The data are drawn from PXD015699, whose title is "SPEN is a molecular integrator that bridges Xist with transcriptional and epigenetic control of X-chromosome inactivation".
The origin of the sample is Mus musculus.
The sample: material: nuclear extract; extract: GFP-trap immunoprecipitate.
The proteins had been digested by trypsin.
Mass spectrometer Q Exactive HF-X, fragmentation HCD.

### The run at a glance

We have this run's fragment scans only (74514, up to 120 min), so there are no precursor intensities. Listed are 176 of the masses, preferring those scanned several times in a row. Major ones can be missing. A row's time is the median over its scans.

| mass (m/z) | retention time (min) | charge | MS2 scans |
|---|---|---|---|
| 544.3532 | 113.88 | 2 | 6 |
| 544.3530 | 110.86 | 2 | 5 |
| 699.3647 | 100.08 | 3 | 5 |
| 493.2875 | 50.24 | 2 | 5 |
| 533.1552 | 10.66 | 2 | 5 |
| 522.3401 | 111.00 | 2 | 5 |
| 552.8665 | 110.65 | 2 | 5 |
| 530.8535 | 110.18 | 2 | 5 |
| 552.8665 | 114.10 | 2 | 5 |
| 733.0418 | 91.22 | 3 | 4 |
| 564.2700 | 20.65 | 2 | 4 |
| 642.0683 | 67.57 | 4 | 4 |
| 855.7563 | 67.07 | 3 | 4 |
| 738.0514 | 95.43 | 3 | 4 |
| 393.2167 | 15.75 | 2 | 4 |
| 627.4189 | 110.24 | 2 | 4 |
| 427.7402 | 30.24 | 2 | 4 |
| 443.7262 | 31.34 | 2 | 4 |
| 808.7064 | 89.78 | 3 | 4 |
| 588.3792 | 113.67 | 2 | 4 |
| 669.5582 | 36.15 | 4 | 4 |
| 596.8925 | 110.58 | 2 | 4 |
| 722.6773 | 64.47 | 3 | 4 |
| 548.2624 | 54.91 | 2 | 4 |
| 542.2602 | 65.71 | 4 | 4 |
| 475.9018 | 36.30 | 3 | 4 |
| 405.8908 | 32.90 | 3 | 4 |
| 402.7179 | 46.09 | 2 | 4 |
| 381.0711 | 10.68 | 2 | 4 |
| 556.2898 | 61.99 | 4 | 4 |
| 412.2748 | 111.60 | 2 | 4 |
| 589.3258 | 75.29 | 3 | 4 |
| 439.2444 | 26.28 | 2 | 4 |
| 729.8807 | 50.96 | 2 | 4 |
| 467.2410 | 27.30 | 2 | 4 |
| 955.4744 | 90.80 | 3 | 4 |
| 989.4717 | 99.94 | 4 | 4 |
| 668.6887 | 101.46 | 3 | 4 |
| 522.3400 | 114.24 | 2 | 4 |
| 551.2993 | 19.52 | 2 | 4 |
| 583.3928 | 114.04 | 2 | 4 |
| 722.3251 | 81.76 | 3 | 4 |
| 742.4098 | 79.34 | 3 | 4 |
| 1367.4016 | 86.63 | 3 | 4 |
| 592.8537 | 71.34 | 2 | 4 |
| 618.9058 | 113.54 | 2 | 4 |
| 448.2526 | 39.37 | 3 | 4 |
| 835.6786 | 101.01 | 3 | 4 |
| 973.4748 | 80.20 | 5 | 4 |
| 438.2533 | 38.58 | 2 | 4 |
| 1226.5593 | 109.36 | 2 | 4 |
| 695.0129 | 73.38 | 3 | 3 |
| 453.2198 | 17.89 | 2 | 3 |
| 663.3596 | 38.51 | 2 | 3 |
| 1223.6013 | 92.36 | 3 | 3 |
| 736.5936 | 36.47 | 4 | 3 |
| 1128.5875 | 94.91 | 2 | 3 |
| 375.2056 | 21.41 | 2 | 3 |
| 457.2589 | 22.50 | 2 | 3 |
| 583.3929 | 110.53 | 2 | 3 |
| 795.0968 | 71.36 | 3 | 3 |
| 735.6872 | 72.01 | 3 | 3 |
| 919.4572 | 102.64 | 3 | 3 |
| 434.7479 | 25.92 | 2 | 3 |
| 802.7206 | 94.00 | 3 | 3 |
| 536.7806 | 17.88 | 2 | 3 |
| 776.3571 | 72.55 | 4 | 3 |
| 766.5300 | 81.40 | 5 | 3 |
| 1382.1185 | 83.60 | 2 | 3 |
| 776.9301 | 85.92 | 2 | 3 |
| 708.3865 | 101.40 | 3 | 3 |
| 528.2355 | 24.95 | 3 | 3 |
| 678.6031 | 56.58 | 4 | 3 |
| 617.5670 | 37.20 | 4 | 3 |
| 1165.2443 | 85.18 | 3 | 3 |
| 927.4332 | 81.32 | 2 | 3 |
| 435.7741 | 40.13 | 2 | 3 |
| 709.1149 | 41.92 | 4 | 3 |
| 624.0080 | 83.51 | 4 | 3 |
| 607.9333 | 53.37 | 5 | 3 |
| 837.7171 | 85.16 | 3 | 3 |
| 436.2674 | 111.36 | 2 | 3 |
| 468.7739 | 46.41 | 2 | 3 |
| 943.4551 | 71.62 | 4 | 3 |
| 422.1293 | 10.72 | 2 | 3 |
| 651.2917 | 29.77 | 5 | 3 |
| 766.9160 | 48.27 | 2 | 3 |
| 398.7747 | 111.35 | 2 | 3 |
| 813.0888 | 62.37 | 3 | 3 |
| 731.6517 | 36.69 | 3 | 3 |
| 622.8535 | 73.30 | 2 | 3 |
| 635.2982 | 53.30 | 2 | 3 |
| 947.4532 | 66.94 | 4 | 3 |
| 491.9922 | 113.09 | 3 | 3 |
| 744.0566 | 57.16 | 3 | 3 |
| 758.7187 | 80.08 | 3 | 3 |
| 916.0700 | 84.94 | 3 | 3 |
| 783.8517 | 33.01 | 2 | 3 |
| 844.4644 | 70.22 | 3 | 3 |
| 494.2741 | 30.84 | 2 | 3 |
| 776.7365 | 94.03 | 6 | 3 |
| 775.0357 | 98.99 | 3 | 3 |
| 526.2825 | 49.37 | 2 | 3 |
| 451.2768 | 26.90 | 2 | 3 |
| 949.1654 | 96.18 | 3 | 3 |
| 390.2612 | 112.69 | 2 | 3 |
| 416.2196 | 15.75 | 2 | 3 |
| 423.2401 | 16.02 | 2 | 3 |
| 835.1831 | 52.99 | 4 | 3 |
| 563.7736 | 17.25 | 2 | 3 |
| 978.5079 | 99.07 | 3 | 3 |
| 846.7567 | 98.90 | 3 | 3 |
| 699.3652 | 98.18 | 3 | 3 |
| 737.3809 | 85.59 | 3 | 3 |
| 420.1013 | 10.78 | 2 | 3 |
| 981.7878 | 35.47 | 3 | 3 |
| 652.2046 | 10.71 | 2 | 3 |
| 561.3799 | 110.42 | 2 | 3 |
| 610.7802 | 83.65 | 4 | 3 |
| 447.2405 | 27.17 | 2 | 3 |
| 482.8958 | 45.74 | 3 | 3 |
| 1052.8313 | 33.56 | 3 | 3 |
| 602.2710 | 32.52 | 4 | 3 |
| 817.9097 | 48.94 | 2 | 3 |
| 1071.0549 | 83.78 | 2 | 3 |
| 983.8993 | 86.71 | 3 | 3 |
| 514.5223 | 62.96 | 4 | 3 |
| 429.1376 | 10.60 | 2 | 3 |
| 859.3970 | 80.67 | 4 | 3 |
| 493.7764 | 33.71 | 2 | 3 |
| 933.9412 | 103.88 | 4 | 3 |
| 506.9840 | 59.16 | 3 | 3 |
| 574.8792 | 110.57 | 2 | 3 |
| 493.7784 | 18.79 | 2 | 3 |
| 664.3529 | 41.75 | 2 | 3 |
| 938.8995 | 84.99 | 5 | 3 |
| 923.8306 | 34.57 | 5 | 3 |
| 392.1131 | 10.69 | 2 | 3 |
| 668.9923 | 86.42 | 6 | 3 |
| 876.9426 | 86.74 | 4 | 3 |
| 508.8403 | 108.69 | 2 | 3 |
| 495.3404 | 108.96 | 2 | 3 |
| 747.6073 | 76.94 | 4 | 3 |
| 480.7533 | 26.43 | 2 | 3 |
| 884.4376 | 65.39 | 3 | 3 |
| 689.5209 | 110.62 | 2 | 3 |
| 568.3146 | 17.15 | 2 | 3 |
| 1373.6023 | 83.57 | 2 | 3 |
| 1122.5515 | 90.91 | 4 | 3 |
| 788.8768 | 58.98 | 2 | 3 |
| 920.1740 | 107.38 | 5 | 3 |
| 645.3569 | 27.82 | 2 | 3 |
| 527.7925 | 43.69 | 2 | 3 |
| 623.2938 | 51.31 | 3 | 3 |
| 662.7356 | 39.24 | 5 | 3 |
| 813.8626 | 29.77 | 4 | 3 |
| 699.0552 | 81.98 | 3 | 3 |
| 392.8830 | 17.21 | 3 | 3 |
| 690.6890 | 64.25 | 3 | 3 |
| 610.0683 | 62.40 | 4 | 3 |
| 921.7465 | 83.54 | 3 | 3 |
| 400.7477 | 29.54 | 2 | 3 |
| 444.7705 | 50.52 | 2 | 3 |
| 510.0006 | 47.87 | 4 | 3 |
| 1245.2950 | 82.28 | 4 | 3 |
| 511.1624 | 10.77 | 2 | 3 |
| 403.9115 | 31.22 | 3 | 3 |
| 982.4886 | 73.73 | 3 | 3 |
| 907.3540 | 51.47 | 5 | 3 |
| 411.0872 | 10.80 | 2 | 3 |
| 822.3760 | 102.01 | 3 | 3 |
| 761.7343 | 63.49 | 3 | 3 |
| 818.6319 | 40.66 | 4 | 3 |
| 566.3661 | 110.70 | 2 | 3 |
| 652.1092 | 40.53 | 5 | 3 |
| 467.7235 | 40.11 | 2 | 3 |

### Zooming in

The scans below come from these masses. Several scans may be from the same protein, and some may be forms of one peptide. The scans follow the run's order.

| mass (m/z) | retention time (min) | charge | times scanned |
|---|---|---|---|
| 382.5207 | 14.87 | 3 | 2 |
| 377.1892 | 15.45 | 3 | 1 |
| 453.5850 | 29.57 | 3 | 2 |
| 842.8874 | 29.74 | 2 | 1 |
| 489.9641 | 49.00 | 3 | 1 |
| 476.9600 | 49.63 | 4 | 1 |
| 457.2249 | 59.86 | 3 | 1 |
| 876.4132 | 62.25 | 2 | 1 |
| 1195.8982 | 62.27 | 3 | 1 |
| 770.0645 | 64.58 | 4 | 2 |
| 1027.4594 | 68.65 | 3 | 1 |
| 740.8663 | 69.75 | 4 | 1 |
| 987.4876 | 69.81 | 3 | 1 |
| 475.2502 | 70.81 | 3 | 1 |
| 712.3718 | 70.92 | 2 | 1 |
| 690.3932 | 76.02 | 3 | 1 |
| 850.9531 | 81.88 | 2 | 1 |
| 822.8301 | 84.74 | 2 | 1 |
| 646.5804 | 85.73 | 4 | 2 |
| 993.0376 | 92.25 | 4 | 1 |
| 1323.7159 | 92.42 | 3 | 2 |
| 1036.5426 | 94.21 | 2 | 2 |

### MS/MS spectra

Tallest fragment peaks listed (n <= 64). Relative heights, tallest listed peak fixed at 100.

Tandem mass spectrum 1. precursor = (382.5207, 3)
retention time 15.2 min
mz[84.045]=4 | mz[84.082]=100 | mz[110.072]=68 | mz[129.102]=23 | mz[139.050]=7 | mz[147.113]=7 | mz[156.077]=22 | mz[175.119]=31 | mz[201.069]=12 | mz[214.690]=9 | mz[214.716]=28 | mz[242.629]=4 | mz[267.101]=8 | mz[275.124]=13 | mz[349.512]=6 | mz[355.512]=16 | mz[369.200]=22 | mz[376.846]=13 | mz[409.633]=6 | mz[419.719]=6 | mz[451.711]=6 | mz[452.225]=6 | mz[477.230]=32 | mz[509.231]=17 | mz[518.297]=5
Assigned peaks:
y1	175.119
y3	369.200
y7++	451.711
y8++	509.231
y7-CH4SO++	419.719
y8-CH4SO++	477.230
prec-NH3+++	376.846
imm(E-H2O)	84.045
imm(K-NH3)	84.082
imm(H)	110.072
Interpretation: KDRETM[Oxidation]GHR - 99%

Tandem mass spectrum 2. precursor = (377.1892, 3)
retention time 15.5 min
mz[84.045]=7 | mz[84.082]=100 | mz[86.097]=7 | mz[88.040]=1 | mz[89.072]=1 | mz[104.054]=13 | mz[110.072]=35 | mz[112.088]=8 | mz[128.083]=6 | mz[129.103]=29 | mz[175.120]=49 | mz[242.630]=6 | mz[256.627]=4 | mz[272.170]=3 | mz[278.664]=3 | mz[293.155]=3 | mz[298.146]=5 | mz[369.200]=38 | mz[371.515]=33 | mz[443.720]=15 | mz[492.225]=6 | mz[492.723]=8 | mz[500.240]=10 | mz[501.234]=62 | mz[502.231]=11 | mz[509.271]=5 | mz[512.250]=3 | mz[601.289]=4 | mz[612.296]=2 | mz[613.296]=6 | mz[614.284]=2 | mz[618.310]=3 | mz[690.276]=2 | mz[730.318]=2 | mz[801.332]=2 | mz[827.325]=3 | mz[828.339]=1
Relative to scan 1, this peptide measures about 15.99 Da lighter. Shared peaks include scan 1's y1 and y3. Shifted by that mass, divided by the ion's charge: scan 1's y7++ to 443.720, y8++ to 501.234.
Assigned peaks:
y1	175.120
y3	369.200
y4	500.240
y5	601.289
y7++	443.720
y8++	501.234
y8-H2O++	492.225
y8-NH3++	492.723
b4-NH3	512.250
b4-NH3++	256.627
b5-NH3	613.296
prec-NH3+++	371.515
imm(E-H2O)	84.045
imm(K-NH3)	84.082
imm(D)	88.040
imm(M)	104.054
imm(H)	110.072
imm(R-NH3)	112.088
Interpretation: KDRETMGHR - 99%

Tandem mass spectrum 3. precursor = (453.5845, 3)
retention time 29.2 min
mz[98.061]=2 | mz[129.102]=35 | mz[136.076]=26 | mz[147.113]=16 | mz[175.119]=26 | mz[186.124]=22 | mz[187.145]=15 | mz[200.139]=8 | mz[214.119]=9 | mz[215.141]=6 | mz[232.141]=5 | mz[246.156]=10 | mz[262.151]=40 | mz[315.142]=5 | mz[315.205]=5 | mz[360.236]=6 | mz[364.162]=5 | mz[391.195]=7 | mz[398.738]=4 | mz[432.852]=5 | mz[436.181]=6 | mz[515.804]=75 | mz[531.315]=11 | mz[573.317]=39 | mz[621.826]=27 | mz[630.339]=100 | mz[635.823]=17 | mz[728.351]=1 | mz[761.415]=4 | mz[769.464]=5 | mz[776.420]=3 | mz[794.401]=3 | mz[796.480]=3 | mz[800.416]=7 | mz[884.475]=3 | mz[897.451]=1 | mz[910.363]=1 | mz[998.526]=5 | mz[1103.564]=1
Assigned peaks:
y1	175.119
y2	262.151
y3	391.195
y6	761.415
y8++	515.804
y9++	573.317
y10++	630.339
b2	214.119
y10-NH3++	621.826
a2	186.124
Interpretation: VNDLRKELESR - 99%

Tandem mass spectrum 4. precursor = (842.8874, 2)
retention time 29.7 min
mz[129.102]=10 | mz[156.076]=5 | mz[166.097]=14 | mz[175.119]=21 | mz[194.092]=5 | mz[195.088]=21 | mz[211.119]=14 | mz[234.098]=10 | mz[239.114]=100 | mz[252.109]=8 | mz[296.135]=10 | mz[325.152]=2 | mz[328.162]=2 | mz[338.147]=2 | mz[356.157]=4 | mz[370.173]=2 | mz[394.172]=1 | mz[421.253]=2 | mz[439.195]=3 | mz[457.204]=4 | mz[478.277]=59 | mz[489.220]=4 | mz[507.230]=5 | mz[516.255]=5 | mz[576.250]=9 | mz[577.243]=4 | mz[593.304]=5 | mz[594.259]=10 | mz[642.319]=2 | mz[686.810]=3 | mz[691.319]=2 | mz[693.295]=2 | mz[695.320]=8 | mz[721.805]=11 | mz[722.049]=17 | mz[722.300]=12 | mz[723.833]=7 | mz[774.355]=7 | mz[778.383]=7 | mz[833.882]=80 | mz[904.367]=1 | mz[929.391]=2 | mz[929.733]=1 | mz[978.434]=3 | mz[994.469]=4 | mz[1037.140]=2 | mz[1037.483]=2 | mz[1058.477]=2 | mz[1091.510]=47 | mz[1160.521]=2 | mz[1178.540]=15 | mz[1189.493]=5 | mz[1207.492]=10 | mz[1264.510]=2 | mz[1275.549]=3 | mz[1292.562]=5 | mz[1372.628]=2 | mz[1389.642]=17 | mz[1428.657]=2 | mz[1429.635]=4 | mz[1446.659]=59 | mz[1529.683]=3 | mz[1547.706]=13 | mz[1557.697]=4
Assigned peaks:
y1	175.119
y3	421.253
y4	478.277
y5	593.304
y7	778.383
y10	1091.510
y11	1178.540
y13	1389.642
y13++	695.320
y14	1446.659
y14++	723.833
y15	1547.706
y15++	774.355
b2	239.114
b3	296.135
b5	507.230
b6	594.259
b7	691.319
b10	978.434
b12	1207.492
b13	1264.510
y11-H2O	1160.521
y12-NH3	1275.549
y13-NH3++	686.810
y14-H2O	1428.657
y14-NH3	1429.635
y15-H2O	1529.683
b5-H2O	489.220
b6-H2O	576.250
b12-H2O	1189.493
a2	211.119
prec-H2O++	833.882
internal GPNS	356.157
internal TGPN	370.173
Interpretation: HTGPNSPDTANDGFVR - 99%

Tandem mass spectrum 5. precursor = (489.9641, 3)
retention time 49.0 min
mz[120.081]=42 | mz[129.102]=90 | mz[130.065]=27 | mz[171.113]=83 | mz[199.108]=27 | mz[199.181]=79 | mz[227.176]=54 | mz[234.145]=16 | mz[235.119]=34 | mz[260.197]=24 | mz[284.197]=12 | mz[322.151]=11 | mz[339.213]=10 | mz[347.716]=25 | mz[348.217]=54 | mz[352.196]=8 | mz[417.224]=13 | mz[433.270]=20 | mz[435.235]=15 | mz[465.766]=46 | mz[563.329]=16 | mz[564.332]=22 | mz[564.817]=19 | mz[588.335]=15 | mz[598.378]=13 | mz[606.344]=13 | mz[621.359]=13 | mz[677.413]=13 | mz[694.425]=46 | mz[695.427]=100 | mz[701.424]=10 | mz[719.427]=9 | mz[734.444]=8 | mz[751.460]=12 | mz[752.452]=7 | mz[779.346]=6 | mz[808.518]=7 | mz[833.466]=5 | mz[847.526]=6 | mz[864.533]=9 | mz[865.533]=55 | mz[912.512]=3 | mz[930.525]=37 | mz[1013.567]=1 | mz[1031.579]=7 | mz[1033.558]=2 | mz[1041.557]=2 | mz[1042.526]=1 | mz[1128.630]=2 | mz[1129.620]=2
Assigned peaks:
y2	234.145
y7	833.466
y8	930.525
y8++	465.766
y9	1031.579
y10	1128.630
y10++	564.817
y11++	621.359
b2	227.176
y1-H2O	129.102
y8-H2O	912.512
y9-H2O	1013.567
a2	199.181
prec++	734.444
Interpretation: LLLPTPTIKQESK - 99%

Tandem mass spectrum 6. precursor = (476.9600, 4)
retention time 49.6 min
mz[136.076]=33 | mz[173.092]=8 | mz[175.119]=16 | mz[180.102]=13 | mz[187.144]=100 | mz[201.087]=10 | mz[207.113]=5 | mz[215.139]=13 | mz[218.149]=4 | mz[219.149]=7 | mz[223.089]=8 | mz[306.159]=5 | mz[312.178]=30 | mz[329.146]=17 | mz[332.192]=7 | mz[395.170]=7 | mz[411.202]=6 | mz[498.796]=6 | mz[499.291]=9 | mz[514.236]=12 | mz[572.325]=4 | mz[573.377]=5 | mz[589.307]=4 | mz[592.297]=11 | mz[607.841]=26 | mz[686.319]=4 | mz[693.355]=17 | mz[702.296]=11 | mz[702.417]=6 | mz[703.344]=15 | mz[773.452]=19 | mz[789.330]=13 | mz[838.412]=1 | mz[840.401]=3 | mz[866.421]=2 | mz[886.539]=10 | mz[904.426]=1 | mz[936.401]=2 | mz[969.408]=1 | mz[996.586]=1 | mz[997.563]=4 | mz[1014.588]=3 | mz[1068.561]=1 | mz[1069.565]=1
Assigned peaks:
y1	175.119
y2	312.178
y4	514.236
y6	702.296
y7	789.330
y7++	395.170
y8	936.401
b5	589.307
b6	703.344
b7	866.421
b8	969.408
b6-NH3	686.319
imm(Y)	136.076
Interpretation: FGRDLNYCFSGMSDHR - 99%
Probable second peptide in the scan: TIAEQLAEKINAK (3+), giving b2 215.139, y2 218.149, y3 332.192, y6 702.417, y7 773.452, y8 886.539, y9 1014.588

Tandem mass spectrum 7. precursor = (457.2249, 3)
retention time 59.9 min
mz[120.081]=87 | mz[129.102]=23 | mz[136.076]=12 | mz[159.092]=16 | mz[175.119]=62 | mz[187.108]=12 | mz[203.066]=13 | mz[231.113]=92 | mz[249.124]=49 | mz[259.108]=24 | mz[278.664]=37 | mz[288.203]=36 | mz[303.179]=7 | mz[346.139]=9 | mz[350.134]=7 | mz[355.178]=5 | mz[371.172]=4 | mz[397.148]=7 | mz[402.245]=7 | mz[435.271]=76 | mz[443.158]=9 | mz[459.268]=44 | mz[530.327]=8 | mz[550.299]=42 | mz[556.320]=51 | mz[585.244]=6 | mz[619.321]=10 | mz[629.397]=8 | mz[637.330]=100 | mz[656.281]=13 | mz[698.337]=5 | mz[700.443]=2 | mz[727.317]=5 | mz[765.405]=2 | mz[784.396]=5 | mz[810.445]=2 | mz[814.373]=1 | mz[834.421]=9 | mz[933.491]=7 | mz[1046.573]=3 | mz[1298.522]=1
Assigned peaks:
y1	175.119
y2	303.179
y3	402.245
y4	459.268
y5	556.320
y5++	278.664
b3	355.178
b5	656.281
b6	727.317
internal PWWD	585.244
imm(W)	159.092
Interpretation: APWWDASPGVQR - 99%

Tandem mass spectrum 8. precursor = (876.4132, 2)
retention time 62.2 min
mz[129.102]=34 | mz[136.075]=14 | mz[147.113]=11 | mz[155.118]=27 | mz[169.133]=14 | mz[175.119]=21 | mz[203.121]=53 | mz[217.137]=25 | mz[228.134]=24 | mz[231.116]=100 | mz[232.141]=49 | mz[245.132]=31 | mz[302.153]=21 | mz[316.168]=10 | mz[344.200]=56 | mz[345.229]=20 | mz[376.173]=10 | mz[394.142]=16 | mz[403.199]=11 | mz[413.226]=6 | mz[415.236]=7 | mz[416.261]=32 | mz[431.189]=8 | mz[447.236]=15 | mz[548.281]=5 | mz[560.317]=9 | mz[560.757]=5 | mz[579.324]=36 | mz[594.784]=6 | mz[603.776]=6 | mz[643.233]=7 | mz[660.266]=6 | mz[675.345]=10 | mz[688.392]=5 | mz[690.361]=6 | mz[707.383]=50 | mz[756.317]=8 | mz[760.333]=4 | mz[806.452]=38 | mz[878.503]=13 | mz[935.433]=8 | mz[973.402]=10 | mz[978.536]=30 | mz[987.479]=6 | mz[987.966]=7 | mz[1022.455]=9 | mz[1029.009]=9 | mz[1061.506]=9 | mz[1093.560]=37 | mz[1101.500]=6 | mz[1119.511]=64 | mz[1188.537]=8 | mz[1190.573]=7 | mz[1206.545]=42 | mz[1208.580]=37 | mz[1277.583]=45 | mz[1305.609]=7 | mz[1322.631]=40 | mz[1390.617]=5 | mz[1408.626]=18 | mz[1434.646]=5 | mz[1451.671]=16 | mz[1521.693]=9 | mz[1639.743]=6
Assigned peaks:
y1	147.113
y3	447.236
y4	560.317
y5	675.345
y7	935.433
y8	1022.455
y9	1119.511
y10	1206.545
y10++	603.776
y11	1277.583
y12	1408.626
y13	1521.693
b2	231.116
b3	344.200
y1-H2O	129.102
y9-H2O	1101.500
y10-H2O	1188.537
y12-H2O	1390.617
a2	203.121
internal LMA	316.168
internal MLM	376.173
internal LMAS	403.199
imm(Y)	136.075
Interpretation: VMLMASPSMEDLYHK - 99%

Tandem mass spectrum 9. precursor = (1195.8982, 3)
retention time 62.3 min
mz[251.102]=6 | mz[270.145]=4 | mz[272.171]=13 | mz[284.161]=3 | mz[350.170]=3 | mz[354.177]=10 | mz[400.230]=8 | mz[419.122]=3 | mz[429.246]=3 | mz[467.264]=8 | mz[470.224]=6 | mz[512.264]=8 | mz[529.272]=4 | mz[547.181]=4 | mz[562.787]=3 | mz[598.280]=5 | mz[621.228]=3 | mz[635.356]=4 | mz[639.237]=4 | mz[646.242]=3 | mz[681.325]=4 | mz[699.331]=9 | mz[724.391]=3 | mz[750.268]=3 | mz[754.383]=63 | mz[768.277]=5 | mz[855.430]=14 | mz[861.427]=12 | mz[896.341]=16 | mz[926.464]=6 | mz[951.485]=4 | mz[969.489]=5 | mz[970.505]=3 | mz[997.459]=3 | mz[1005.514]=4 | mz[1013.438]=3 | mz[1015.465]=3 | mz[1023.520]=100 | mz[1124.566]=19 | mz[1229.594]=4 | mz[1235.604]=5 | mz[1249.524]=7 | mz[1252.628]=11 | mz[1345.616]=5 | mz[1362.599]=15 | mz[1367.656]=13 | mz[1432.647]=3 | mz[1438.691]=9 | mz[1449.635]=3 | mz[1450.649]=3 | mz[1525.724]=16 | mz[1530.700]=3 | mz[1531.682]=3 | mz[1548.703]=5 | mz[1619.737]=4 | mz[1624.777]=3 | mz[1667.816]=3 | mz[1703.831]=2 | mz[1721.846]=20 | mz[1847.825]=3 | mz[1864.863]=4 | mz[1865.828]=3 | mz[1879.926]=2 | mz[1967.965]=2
Assigned peaks:
y2	272.171
y3	400.230
y4	529.272
y6	754.383
y7	855.430
y8	926.464
y9	1023.520
y9++	512.264
y10	1124.566
y10++	562.787
y11	1252.628
y12	1367.656
y13	1438.691
y14	1525.724
y15	1624.777
y16	1721.846
y16++	861.427
y18	1879.926
b2	251.102
b3	350.170
b6	639.237
b7	768.277
b8	896.341
b11	1249.524
b12	1362.599
b13	1449.635
b14	1548.703
b15	1619.737
y9-H2O	1005.514
y11-NH3	1235.604
y16-H2O	1703.831
b6-H2O	621.228
b7-H2O	750.268
b14-H2O	1530.700
b14-NH3	1531.682
b18-NH3	1847.825
internal TPA	270.145
internal PVS	284.161
internal QPQ	354.177
internal CGEE	419.122
internal PQQI	467.264
internal PVSAD	470.224
internal PVSADQ	598.280
b13 M+1	1450.649
Interpretation: SYVCGEEQPQQISVASGTPVSADQTPATPQEQPR - 99%

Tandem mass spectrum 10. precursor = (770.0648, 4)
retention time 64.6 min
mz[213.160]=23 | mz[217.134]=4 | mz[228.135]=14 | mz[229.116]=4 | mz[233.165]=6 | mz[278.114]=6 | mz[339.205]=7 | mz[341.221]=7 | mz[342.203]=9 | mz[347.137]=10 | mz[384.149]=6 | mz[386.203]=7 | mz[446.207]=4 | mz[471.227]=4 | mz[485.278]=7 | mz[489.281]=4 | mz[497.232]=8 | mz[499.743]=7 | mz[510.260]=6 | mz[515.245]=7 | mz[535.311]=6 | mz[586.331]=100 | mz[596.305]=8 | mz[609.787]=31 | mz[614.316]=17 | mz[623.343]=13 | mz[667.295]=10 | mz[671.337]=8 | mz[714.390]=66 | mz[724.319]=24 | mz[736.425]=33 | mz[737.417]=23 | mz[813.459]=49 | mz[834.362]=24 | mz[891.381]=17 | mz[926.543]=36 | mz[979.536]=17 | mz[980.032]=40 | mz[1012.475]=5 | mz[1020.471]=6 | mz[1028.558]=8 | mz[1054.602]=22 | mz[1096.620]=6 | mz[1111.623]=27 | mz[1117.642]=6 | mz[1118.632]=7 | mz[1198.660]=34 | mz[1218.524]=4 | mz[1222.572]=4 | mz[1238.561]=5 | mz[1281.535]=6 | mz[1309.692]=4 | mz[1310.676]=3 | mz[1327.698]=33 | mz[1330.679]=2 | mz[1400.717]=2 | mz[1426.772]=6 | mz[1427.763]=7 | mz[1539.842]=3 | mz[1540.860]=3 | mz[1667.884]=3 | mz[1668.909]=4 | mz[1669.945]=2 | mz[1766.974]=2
Assigned peaks:
y4	535.311
y8++	471.227
y9++	499.743
y11++	609.787
y12++	667.295
y13++	724.319
y15++	834.362
y16++	891.381
Interpretation: GAYGGGYGGYDDYNGYNDGYGFGSDRFGR - 90%

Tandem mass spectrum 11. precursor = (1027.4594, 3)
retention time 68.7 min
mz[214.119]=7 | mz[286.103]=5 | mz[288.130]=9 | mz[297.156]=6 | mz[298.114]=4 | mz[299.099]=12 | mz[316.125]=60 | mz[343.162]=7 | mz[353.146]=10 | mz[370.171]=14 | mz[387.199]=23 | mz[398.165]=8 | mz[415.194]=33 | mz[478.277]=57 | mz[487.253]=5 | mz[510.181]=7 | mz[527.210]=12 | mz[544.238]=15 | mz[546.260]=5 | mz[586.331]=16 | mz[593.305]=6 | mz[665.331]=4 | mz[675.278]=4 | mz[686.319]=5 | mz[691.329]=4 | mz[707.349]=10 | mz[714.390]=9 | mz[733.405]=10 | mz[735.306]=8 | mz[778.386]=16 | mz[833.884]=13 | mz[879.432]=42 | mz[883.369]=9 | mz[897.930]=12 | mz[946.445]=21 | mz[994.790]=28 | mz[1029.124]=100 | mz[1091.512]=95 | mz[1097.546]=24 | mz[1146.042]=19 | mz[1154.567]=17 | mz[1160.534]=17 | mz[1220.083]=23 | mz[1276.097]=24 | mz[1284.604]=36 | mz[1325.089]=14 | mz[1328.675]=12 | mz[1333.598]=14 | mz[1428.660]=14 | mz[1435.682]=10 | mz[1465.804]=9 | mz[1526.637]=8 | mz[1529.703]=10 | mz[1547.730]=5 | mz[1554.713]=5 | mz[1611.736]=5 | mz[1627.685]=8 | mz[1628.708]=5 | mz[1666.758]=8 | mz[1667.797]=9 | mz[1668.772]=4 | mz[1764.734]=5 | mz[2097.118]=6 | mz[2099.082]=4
Compared with scan 4, this peptide measures about 1395.60 Da heavier. The peaks in common include scan 4's y4, y5, y7 and y10.
Assigned peaks:
y4	478.277
y5	593.305
y5++	297.156
y6	707.349
y7	778.386
y8	879.432
y10	1091.512
y10++	546.260
y13++	735.306
y14	1526.637
y15	1627.685
y16	1764.734
y20++	1146.042
y23++	1333.598
b3	316.125
b4	415.194
b5	544.238
b6	675.278
y11-H3PO4	1160.534
y13-H3PO4++	686.319
y14-H3PO4	1428.660
y15-H3PO4	1529.703
y16-H3PO4	1666.758
y16-H3PO4++	833.884
y17-H3PO4++	897.930
y21-H3PO4++	1154.567
y22-H3PO4++	1220.083
y23-H3PO4++	1284.604
b3-H2O	298.114
b3-NH3	299.099
b4-NH3	398.165
b5-NH3	527.210
b12-H2O	1435.682
b17-H3PO4++	946.445
a3	288.130
a4	387.199
prec-H3PO4+++	994.790
internal NV	214.119
internal NVE	343.162
internal TGPN	370.171
Interpretation: SNNVEMDWVLKHTGPNS[Phospho]PDTANDGFVR - 99%

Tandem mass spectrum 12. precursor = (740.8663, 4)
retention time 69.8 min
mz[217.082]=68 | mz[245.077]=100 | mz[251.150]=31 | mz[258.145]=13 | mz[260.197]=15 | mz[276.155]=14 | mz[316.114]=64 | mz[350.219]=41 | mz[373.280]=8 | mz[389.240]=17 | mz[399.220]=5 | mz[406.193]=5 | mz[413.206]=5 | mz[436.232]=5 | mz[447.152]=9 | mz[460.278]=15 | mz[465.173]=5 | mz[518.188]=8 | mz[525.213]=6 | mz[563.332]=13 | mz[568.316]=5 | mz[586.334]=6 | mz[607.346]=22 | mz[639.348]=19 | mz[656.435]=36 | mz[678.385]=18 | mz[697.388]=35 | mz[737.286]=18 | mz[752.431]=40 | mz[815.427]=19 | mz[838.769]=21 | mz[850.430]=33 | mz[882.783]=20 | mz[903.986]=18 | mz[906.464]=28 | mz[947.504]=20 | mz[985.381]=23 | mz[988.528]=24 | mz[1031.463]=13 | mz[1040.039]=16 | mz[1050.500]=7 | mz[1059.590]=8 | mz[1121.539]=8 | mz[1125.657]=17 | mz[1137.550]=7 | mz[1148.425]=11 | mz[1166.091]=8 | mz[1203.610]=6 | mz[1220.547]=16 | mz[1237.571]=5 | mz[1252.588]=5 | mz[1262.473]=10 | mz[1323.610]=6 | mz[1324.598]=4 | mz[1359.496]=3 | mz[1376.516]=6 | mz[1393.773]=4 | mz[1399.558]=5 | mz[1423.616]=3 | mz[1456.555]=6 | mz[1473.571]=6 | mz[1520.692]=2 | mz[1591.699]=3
Assigned peaks:
y2	260.197
y3	373.280
y6	656.435
y10	1125.657
y10++	563.332
y13	1393.773
y13++	697.388
y19++	1040.039
y24+++	838.769
b2	245.077
b3	316.114
b4	447.152
b5	518.188
b20++	1031.463
a2	217.082
internal EK	258.145
internal PSLD	413.206
Interpretation: DEAMAIGGHWSPSLDGPNPEKDPSVLIK - 90%

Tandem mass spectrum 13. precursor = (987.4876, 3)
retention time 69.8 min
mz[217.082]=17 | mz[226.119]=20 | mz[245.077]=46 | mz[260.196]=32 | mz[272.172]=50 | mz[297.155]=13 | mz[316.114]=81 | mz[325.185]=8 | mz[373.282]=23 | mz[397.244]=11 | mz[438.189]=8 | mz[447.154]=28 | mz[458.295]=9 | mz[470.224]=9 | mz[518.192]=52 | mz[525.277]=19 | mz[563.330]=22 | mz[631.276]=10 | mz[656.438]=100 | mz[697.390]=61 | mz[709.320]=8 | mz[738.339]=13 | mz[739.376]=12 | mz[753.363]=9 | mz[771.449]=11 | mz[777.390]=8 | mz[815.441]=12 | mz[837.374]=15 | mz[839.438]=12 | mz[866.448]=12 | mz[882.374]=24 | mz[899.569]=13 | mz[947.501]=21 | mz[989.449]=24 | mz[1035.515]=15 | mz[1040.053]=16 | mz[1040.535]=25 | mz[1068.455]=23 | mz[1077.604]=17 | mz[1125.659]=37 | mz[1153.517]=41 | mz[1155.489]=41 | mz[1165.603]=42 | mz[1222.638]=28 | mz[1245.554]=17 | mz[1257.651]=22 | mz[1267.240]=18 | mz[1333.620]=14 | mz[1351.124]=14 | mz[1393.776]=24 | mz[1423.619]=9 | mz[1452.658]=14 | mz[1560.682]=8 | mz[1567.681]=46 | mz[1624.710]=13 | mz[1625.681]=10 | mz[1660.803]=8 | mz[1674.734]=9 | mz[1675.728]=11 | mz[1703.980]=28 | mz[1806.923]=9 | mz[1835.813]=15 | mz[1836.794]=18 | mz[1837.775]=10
The same neutral mass as scan 12, at another charge and at about the same time. The peaks in common include scan 12's y2, y3, y6, y10, y10++, y13, y13++ and y19++.
Assigned peaks:
y2	260.196
y3	373.282
y6	656.438
y7	771.449
y8	899.569
y10	1125.659
y10++	563.330
y13	1393.776
y13++	697.390
y19++	1040.053
y22++	1165.603
y24++	1257.651
b2	245.077
b3	316.114
b4	447.154
b5	518.192
b6	631.276
b9	882.374
b10	1068.455
b11	1155.489
b14	1452.658
b15	1567.681
b16	1624.710
b18	1835.813
b26++	1351.124
a2	217.082
internal PSVL	397.244
internal GGHW	438.189
internal PEKD	470.224
Interpretation: DEAMAIGGHWSPSLDGPNPEKDPSVLIK - 99%

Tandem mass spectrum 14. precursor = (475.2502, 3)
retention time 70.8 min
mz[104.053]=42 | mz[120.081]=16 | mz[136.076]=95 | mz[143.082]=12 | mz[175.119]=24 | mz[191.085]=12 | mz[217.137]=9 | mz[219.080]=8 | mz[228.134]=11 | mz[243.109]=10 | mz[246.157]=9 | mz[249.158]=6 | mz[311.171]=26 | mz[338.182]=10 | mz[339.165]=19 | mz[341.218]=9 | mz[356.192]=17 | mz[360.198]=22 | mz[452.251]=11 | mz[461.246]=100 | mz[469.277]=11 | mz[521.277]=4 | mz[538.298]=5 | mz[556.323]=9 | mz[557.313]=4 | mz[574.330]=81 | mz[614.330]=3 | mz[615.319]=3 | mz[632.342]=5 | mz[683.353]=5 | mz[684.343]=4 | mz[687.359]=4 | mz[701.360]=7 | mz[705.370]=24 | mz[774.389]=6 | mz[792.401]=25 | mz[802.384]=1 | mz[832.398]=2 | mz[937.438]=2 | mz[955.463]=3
Assigned peaks:
y1	175.119
y2	246.157
y3	360.198
y4	461.246
y5	574.330
y6	705.370
y7	792.401
y8	955.463
b3	243.109
b4	356.192
b5	469.277
b6	632.342
y5-H2O	556.323
y6-H2O	687.359
y7-H2O	774.389
b4-H2O	338.182
b4-NH3	339.165
b5-NH3	452.251
b6-H2O	614.330
b6-NH3	615.319
b7-H2O	701.360
b8-H2O	832.398
internal SM-CO	191.085
internal SM	219.080
internal GGI	228.134
internal GGIL	341.218
imm(M)	104.053
imm(Y)	136.076
Interpretation: QGGILYSMLTNAR - 99%

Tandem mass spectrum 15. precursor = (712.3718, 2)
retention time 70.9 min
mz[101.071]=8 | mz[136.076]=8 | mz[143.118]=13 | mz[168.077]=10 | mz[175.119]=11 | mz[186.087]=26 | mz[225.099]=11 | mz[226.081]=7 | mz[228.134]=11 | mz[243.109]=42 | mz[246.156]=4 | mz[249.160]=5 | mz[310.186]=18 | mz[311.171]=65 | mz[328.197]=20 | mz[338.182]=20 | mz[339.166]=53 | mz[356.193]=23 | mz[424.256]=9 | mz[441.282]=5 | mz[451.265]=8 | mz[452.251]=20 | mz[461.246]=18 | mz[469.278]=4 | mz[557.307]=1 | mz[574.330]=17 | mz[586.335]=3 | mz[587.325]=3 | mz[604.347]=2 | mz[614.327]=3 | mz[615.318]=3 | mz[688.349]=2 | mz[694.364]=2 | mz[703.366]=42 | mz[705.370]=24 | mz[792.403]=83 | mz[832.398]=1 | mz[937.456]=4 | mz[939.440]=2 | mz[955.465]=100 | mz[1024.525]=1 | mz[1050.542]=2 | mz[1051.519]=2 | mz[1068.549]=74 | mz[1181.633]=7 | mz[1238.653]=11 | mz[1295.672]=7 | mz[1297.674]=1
The same neutral mass as scan 14, in a different charge state and at about the same time. Recurring here: scan 14's b5, y1, y2, y4, y5, y6, y7 and y8.
Assigned peaks:
y1	175.119
y2	246.156
y4	461.246
y5	574.330
y6	705.370
y7	792.403
y8	955.465
y9	1068.549
y10	1181.633
y11	1238.653
y12	1295.672
b2	186.087
b3	243.109
b4	356.193
b5	469.278
y5-NH3	557.307
y6-NH3	688.349
y8-H2O	937.456
y9-H2O	1050.542
y9-NH3	1051.519
b2-H2O	168.077
b3-H2O	225.099
b3-NH3	226.081
b4-H2O	338.182
b4-NH3	339.166
b5-H2O	451.265
b5-NH3	452.251
b6-H2O	614.327
b6-NH3	615.318
b8-H2O	832.398
a1	101.071
a4	328.197
a5	441.282
prec-H2O++	703.366
internal GGI	228.134
imm(Y)	136.076
Interpretation: QGGILYSMLTNAR - 99%

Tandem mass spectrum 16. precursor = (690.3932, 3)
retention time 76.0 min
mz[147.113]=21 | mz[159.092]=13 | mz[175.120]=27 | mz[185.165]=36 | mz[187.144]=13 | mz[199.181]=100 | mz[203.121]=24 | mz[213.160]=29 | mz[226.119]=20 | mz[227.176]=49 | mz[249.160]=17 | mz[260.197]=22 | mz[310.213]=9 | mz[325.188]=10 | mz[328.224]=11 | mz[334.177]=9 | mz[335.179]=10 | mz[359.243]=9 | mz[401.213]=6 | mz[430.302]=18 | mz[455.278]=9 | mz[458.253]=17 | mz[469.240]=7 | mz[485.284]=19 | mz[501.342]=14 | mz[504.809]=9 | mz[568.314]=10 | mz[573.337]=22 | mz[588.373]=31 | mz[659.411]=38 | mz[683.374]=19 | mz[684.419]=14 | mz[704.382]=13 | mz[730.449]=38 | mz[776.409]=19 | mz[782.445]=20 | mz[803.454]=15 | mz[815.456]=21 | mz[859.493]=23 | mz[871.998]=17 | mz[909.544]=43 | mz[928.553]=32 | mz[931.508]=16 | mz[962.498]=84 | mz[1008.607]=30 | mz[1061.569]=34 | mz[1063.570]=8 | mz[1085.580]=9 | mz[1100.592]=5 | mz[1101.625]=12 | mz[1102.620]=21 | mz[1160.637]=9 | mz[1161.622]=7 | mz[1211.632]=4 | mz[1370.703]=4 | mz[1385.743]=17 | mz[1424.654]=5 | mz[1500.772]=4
Assigned peaks:
y1	147.113
y2	260.197
y3++	187.144
y4	430.302
y5	501.342
y6	588.373
y7	659.411
y8	730.449
y9	859.493
y10	962.498
y11	1061.569
y12	1160.637
y14	1385.743
y15	1500.772
b2	227.176
b3	328.224
b8	909.544
b8++	455.278
b9	1008.607
b9++	504.809
b3-H2O	310.213
b15-NH3++	776.409
a2	199.181
internal PQ	226.119
internal PQV	325.188
internal KDPQ	469.240
Interpretation: LITLKDPQVVCEAASAGLLK - 99%

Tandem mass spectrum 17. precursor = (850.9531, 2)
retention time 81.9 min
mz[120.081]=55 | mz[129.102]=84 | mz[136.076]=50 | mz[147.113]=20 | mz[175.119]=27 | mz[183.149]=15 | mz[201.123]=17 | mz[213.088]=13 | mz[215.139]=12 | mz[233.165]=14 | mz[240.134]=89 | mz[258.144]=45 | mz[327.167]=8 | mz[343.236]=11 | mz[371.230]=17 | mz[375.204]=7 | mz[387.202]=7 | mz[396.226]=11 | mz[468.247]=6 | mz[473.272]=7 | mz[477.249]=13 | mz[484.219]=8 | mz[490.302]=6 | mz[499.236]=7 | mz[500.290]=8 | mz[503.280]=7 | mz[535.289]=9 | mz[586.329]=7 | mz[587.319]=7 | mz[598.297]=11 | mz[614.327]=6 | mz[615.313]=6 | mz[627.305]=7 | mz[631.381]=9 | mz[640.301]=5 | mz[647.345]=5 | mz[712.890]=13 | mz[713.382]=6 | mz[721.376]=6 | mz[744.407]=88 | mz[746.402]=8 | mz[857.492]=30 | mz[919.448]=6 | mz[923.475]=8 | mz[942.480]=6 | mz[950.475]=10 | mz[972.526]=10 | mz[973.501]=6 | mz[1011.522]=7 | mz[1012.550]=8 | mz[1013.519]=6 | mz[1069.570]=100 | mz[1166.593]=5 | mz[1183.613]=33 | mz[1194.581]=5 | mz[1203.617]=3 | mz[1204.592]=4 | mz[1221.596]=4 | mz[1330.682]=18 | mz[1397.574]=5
Assigned peaks:
y1	147.113
y4	477.249
y7	744.407
y8	857.492
y9	972.526
y10	1069.570
y10++	535.289
y11	1183.613
y12	1330.682
b3	258.144
b4	371.230
y1-H2O	129.102
y11-NH3	1166.593
y13-H2O++	713.382
b3-H2O	240.134
b5-H2O	500.290
b6-H2O	614.327
b6-NH3	615.313
a4	343.236
internal TV	201.123
internal PD	213.088
internal LFN	375.204
internal PGLQ	396.226
internal PGLQC	499.236
internal PGLQCV	598.297
imm(F)	120.081
Interpretation: GTVLFNPDLPGLQCVK - 99%

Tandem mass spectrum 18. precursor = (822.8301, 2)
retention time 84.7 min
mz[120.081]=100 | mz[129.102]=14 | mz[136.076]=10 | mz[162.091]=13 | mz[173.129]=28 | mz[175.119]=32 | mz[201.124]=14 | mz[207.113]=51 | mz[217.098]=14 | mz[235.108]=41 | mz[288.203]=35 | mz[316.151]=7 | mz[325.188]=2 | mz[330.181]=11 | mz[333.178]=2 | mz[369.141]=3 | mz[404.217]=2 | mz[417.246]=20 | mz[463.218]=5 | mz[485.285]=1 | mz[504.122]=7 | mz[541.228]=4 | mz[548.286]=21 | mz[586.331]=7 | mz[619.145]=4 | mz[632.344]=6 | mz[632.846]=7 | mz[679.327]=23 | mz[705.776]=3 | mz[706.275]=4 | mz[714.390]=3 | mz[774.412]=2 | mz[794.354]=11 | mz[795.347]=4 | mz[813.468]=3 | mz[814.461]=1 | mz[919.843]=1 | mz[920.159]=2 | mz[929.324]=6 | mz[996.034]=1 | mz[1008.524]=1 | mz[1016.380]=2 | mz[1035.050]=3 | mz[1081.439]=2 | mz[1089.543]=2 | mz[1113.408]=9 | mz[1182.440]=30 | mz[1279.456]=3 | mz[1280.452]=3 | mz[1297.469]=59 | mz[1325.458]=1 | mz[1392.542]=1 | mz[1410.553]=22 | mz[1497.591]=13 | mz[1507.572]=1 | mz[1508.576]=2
Assigned peaks:
y1	175.119
y2	288.203
y3	417.246
y4	548.286
y5	679.327
y6	794.354
y10	1182.440
y11	1297.469
y12	1410.553
y12++	705.776
y13	1497.591
b2	235.108
b4	463.218
y11-H2O	1279.456
y11-NH3	1280.452
y12-H2O	1392.542
b2-H2O	217.098
b3-H2O	330.181
a2	207.113
internal SL-CO	173.129
internal SL	201.124
internal SLD	316.151
imm(F)	120.081
y12++ M+1	706.275
Interpretation: FSLDCP[Oxidation]S[Dehydrated]CDMMELR - 85%

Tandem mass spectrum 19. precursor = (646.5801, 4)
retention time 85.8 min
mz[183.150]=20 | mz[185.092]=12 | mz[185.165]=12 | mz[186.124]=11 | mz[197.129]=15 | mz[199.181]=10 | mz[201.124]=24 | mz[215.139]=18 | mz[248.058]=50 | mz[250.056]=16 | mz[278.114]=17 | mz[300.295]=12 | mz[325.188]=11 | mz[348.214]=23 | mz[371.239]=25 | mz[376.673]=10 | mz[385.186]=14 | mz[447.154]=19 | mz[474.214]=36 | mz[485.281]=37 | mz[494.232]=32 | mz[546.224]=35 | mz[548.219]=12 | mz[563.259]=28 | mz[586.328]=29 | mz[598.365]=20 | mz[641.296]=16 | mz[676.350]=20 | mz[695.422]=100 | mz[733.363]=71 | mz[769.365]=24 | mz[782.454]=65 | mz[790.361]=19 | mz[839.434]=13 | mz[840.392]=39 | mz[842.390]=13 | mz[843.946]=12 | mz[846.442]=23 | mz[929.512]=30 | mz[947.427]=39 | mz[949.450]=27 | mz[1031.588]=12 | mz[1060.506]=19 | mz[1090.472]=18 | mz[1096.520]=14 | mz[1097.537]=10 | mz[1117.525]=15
Assigned peaks:
y3	371.239
y3++	186.124
y4	485.281
y5	598.365
y6	695.422
y6++	348.214
y7	782.454
y8	929.512
b10	1117.525
y14-H2O++	839.434
internal PLN	325.188
Interpretation: GLPYRATENDIYNFFSPLNPVR - 90%

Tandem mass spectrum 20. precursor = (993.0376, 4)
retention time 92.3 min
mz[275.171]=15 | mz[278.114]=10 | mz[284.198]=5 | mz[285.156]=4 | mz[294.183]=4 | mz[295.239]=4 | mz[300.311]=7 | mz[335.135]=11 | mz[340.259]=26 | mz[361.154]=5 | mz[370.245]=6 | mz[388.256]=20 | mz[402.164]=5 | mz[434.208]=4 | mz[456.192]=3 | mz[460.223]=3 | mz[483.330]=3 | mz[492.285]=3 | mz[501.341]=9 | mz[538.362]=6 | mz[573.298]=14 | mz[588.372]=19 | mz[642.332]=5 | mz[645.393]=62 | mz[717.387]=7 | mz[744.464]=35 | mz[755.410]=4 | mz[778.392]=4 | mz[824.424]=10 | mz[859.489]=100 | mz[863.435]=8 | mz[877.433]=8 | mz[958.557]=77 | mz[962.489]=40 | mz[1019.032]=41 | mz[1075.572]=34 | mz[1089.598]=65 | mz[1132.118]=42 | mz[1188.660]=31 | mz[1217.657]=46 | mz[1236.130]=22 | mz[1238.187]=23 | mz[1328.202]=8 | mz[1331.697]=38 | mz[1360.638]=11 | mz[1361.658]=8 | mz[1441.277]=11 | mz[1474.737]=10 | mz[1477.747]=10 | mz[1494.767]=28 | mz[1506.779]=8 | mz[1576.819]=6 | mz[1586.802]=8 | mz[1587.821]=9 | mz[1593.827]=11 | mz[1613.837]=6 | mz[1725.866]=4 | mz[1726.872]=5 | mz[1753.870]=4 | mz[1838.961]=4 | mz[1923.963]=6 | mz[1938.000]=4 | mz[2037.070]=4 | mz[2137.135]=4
Assigned peaks:
y2	275.171
y3	388.256
y4	501.341
y5	588.372
y6	645.393
y7	744.464
y8	859.489
y9	958.557
y10	1089.598
y12	1217.657
y13	1331.697
y14	1494.767
y15	1593.827
b3	340.259
b5	538.362
b20++	1075.572
b20+++	717.387
b21++	1132.118
b22++	1188.660
b23++	1238.187
y3-H2O	370.245
y4-H2O	483.330
y14-NH3	1477.747
y15-NH3	1576.819
b35-H2O++	1838.961
internal YN	278.114
internal GLI	284.198
internal YNG	335.135
Interpretation: LLLPTPTIKQESKDGEENVGLIVYNGAMVDVGSLLQK - 90%

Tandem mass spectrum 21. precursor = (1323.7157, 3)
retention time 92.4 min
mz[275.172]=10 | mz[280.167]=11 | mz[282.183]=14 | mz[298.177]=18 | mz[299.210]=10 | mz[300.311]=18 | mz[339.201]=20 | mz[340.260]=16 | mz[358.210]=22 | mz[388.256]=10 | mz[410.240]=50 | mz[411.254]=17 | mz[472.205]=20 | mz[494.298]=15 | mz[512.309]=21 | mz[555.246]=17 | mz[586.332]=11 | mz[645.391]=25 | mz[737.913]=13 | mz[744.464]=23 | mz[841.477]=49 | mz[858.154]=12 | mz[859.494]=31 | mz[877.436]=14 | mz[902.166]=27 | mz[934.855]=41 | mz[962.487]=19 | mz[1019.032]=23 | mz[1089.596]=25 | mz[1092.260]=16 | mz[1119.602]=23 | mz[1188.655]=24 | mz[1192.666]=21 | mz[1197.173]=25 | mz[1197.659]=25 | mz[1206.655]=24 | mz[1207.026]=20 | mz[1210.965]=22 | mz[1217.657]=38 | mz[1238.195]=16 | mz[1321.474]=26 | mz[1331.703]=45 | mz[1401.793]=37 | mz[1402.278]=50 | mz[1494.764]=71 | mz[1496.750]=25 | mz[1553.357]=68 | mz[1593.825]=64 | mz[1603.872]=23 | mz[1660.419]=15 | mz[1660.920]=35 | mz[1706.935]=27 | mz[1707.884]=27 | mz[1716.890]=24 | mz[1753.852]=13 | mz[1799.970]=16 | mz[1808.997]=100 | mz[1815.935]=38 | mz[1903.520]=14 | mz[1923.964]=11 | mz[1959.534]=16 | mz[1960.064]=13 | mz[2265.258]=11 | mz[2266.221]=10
The same neutral mass as scan 20, at another charge and at about the same time. Shared peaks include scan 20's y6, y7, y8, y10, y12, y13, y14 and y15.
Assigned peaks:
y2	275.172
y3	388.256
y6	645.391
y7	744.464
y8	859.494
y10	1089.596
y12	1217.657
y13	1331.703
y14	1494.764
y15	1593.825
y16	1706.935
y28++	1496.750
b3	340.260
b22++	1188.655
b23++	1238.195
y8-H2O	841.477
y32-NH3++	1707.884
b36-NH3++	1903.520
internal EENV	472.205
Interpretation: LLLPTPTIKQESKDGEENVGLIVYNGAMVDVGSLLQK - 90%

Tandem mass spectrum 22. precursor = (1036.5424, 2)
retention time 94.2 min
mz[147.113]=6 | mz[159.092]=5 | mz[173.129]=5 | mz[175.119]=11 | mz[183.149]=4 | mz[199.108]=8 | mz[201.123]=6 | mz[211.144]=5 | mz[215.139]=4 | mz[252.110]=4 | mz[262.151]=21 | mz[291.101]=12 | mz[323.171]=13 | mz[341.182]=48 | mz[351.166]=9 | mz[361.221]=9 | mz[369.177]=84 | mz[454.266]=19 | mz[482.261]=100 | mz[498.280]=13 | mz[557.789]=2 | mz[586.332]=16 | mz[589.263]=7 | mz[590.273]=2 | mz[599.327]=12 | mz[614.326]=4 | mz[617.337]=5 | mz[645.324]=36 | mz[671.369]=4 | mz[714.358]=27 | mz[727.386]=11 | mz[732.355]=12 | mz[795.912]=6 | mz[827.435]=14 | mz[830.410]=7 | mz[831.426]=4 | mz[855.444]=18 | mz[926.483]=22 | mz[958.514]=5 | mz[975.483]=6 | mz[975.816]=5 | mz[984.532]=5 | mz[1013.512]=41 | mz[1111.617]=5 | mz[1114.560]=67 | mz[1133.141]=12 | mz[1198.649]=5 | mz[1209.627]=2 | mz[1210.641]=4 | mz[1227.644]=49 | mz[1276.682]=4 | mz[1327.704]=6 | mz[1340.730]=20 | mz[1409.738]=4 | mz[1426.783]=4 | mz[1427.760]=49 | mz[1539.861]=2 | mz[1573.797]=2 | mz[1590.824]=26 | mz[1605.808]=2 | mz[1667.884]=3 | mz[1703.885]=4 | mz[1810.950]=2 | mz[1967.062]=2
Assigned peaks:
y1	175.119
y2	262.151
y3	361.221
y4	498.280
y5	599.327
y6	727.386
y7	855.444
y8	926.483
y9	1013.512
y10	1114.560
y10++	557.789
y11	1227.644
y11++	614.326
y12	1340.730
y13	1427.760
y14	1590.824
y14++	795.912
b4	369.177
b5	482.261
b6	645.324
b7	732.355
b17	1810.950
y11-H2O	1209.627
y13-H2O	1409.738
y14-NH3	1573.797
b4-H2O	351.166
b8-H2O	827.435
a4	341.182
a5	454.266
internal SI-CO	173.129
internal SI	201.123
internal LT	215.139
Interpretation: [Gln->pyro-Glu]-QGSILYSLLTSAQQTHVSR - 99%

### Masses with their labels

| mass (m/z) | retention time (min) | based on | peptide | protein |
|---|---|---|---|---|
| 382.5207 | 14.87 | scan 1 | KDRETM[Oxidation]GHR | Hnrnph1 (or a close relative) |
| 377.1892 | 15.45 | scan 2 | KDRETMGHR | Hnrnph1 (or a close relative) |
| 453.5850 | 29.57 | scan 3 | VNDLRKELESR | Ccar1 |
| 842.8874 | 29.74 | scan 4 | HTGPNSPDTANDGFVR | Hnrnph1 (or a close relative) |
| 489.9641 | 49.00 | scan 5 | LLLPTPTIKQESK | Ccar1 |
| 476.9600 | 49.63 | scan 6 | FGRDLNYCFSGMSDHR | Hnrnph1 (or a close relative) |
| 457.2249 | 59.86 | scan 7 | APWWDASPGVQR | Nr0b1 |
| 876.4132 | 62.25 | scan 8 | VMLMASPSMEDLYHK | Ccar1 |
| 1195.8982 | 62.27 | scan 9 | SYVCGEEQPQQISVASGTPVSADQTPATPQEQPR | Nr0b1 |
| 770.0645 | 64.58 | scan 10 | GAYGGGYGGYDDYNGYNDGYGFGSDRFGR | Hnrnph1 |
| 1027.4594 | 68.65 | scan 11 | SNNVEMDWVLKHTGPNS[Phospho]PDTANDGFVR | Hnrnph1 |
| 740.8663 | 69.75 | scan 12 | DEAMAIGGHWSPSLDGPNPEKDPSVLIK | Ccar1 |
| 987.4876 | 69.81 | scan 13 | DEAMAIGGHWSPSLDGPNPEKDPSVLIK | Ccar1 |
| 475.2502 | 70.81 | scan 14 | QGGILYSMLTNAR | Nr0b1 |
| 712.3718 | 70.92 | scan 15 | QGGILYSMLTNAR | Nr0b1 |
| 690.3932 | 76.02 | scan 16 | LITLKDPQVVCEAASAGLLK | Nr0b1 |
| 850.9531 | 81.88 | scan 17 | GTVLFNPDLPGLQCVK | Nr0b1 |
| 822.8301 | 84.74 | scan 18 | FSLDCP[Oxidation]S[Dehydrated]CDMMELR | Ccar1 |
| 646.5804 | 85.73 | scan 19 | GLPYRATENDIYNFFSPLNPVR | Hnrnph1 |
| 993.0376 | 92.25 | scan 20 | LLLPTPTIKQESKDGEENVGLIVYNGAMVDVGSLLQK | Ccar1 |
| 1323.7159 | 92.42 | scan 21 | LLLPTPTIKQESKDGEENVGLIVYNGAMVDVGSLLQK | Ccar1 |
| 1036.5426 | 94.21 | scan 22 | [Gln->pyro-Glu]-QGSILYSLLTSAQQTHVSR | Nr0b1 |

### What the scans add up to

- Scans 1, 2, 4, 6, 10, 11 and 19: 6 peptides of Heterogeneous nuclear ribonucleoprotein H (Hnrnph1, O35737). These scans cover residues 73-81, 88-114, 234-275 and 295-316 of its 449 residues. 3 of the peptides could also come from a close relative.
- Scans 3, 5, 8, 12, 13, 18, 20 and 21: 6 peptides of Cell division cycle and apoptosis regulator protein 1 (Ccar1, Q8CH18). These scans cover residues 366-379, 446-460, 492-519, 638-648 and 1000-1036 of its 1146 residues.
- Scans 7, 9, 14, 15, 16, 17 and 22: 6 peptides of Nuclear receptor subfamily 0 group B member 1 (Nr0b1, Q61066). These scans cover residues 76-88, 144-162, 201-266 and 385-400 of its 472 residues.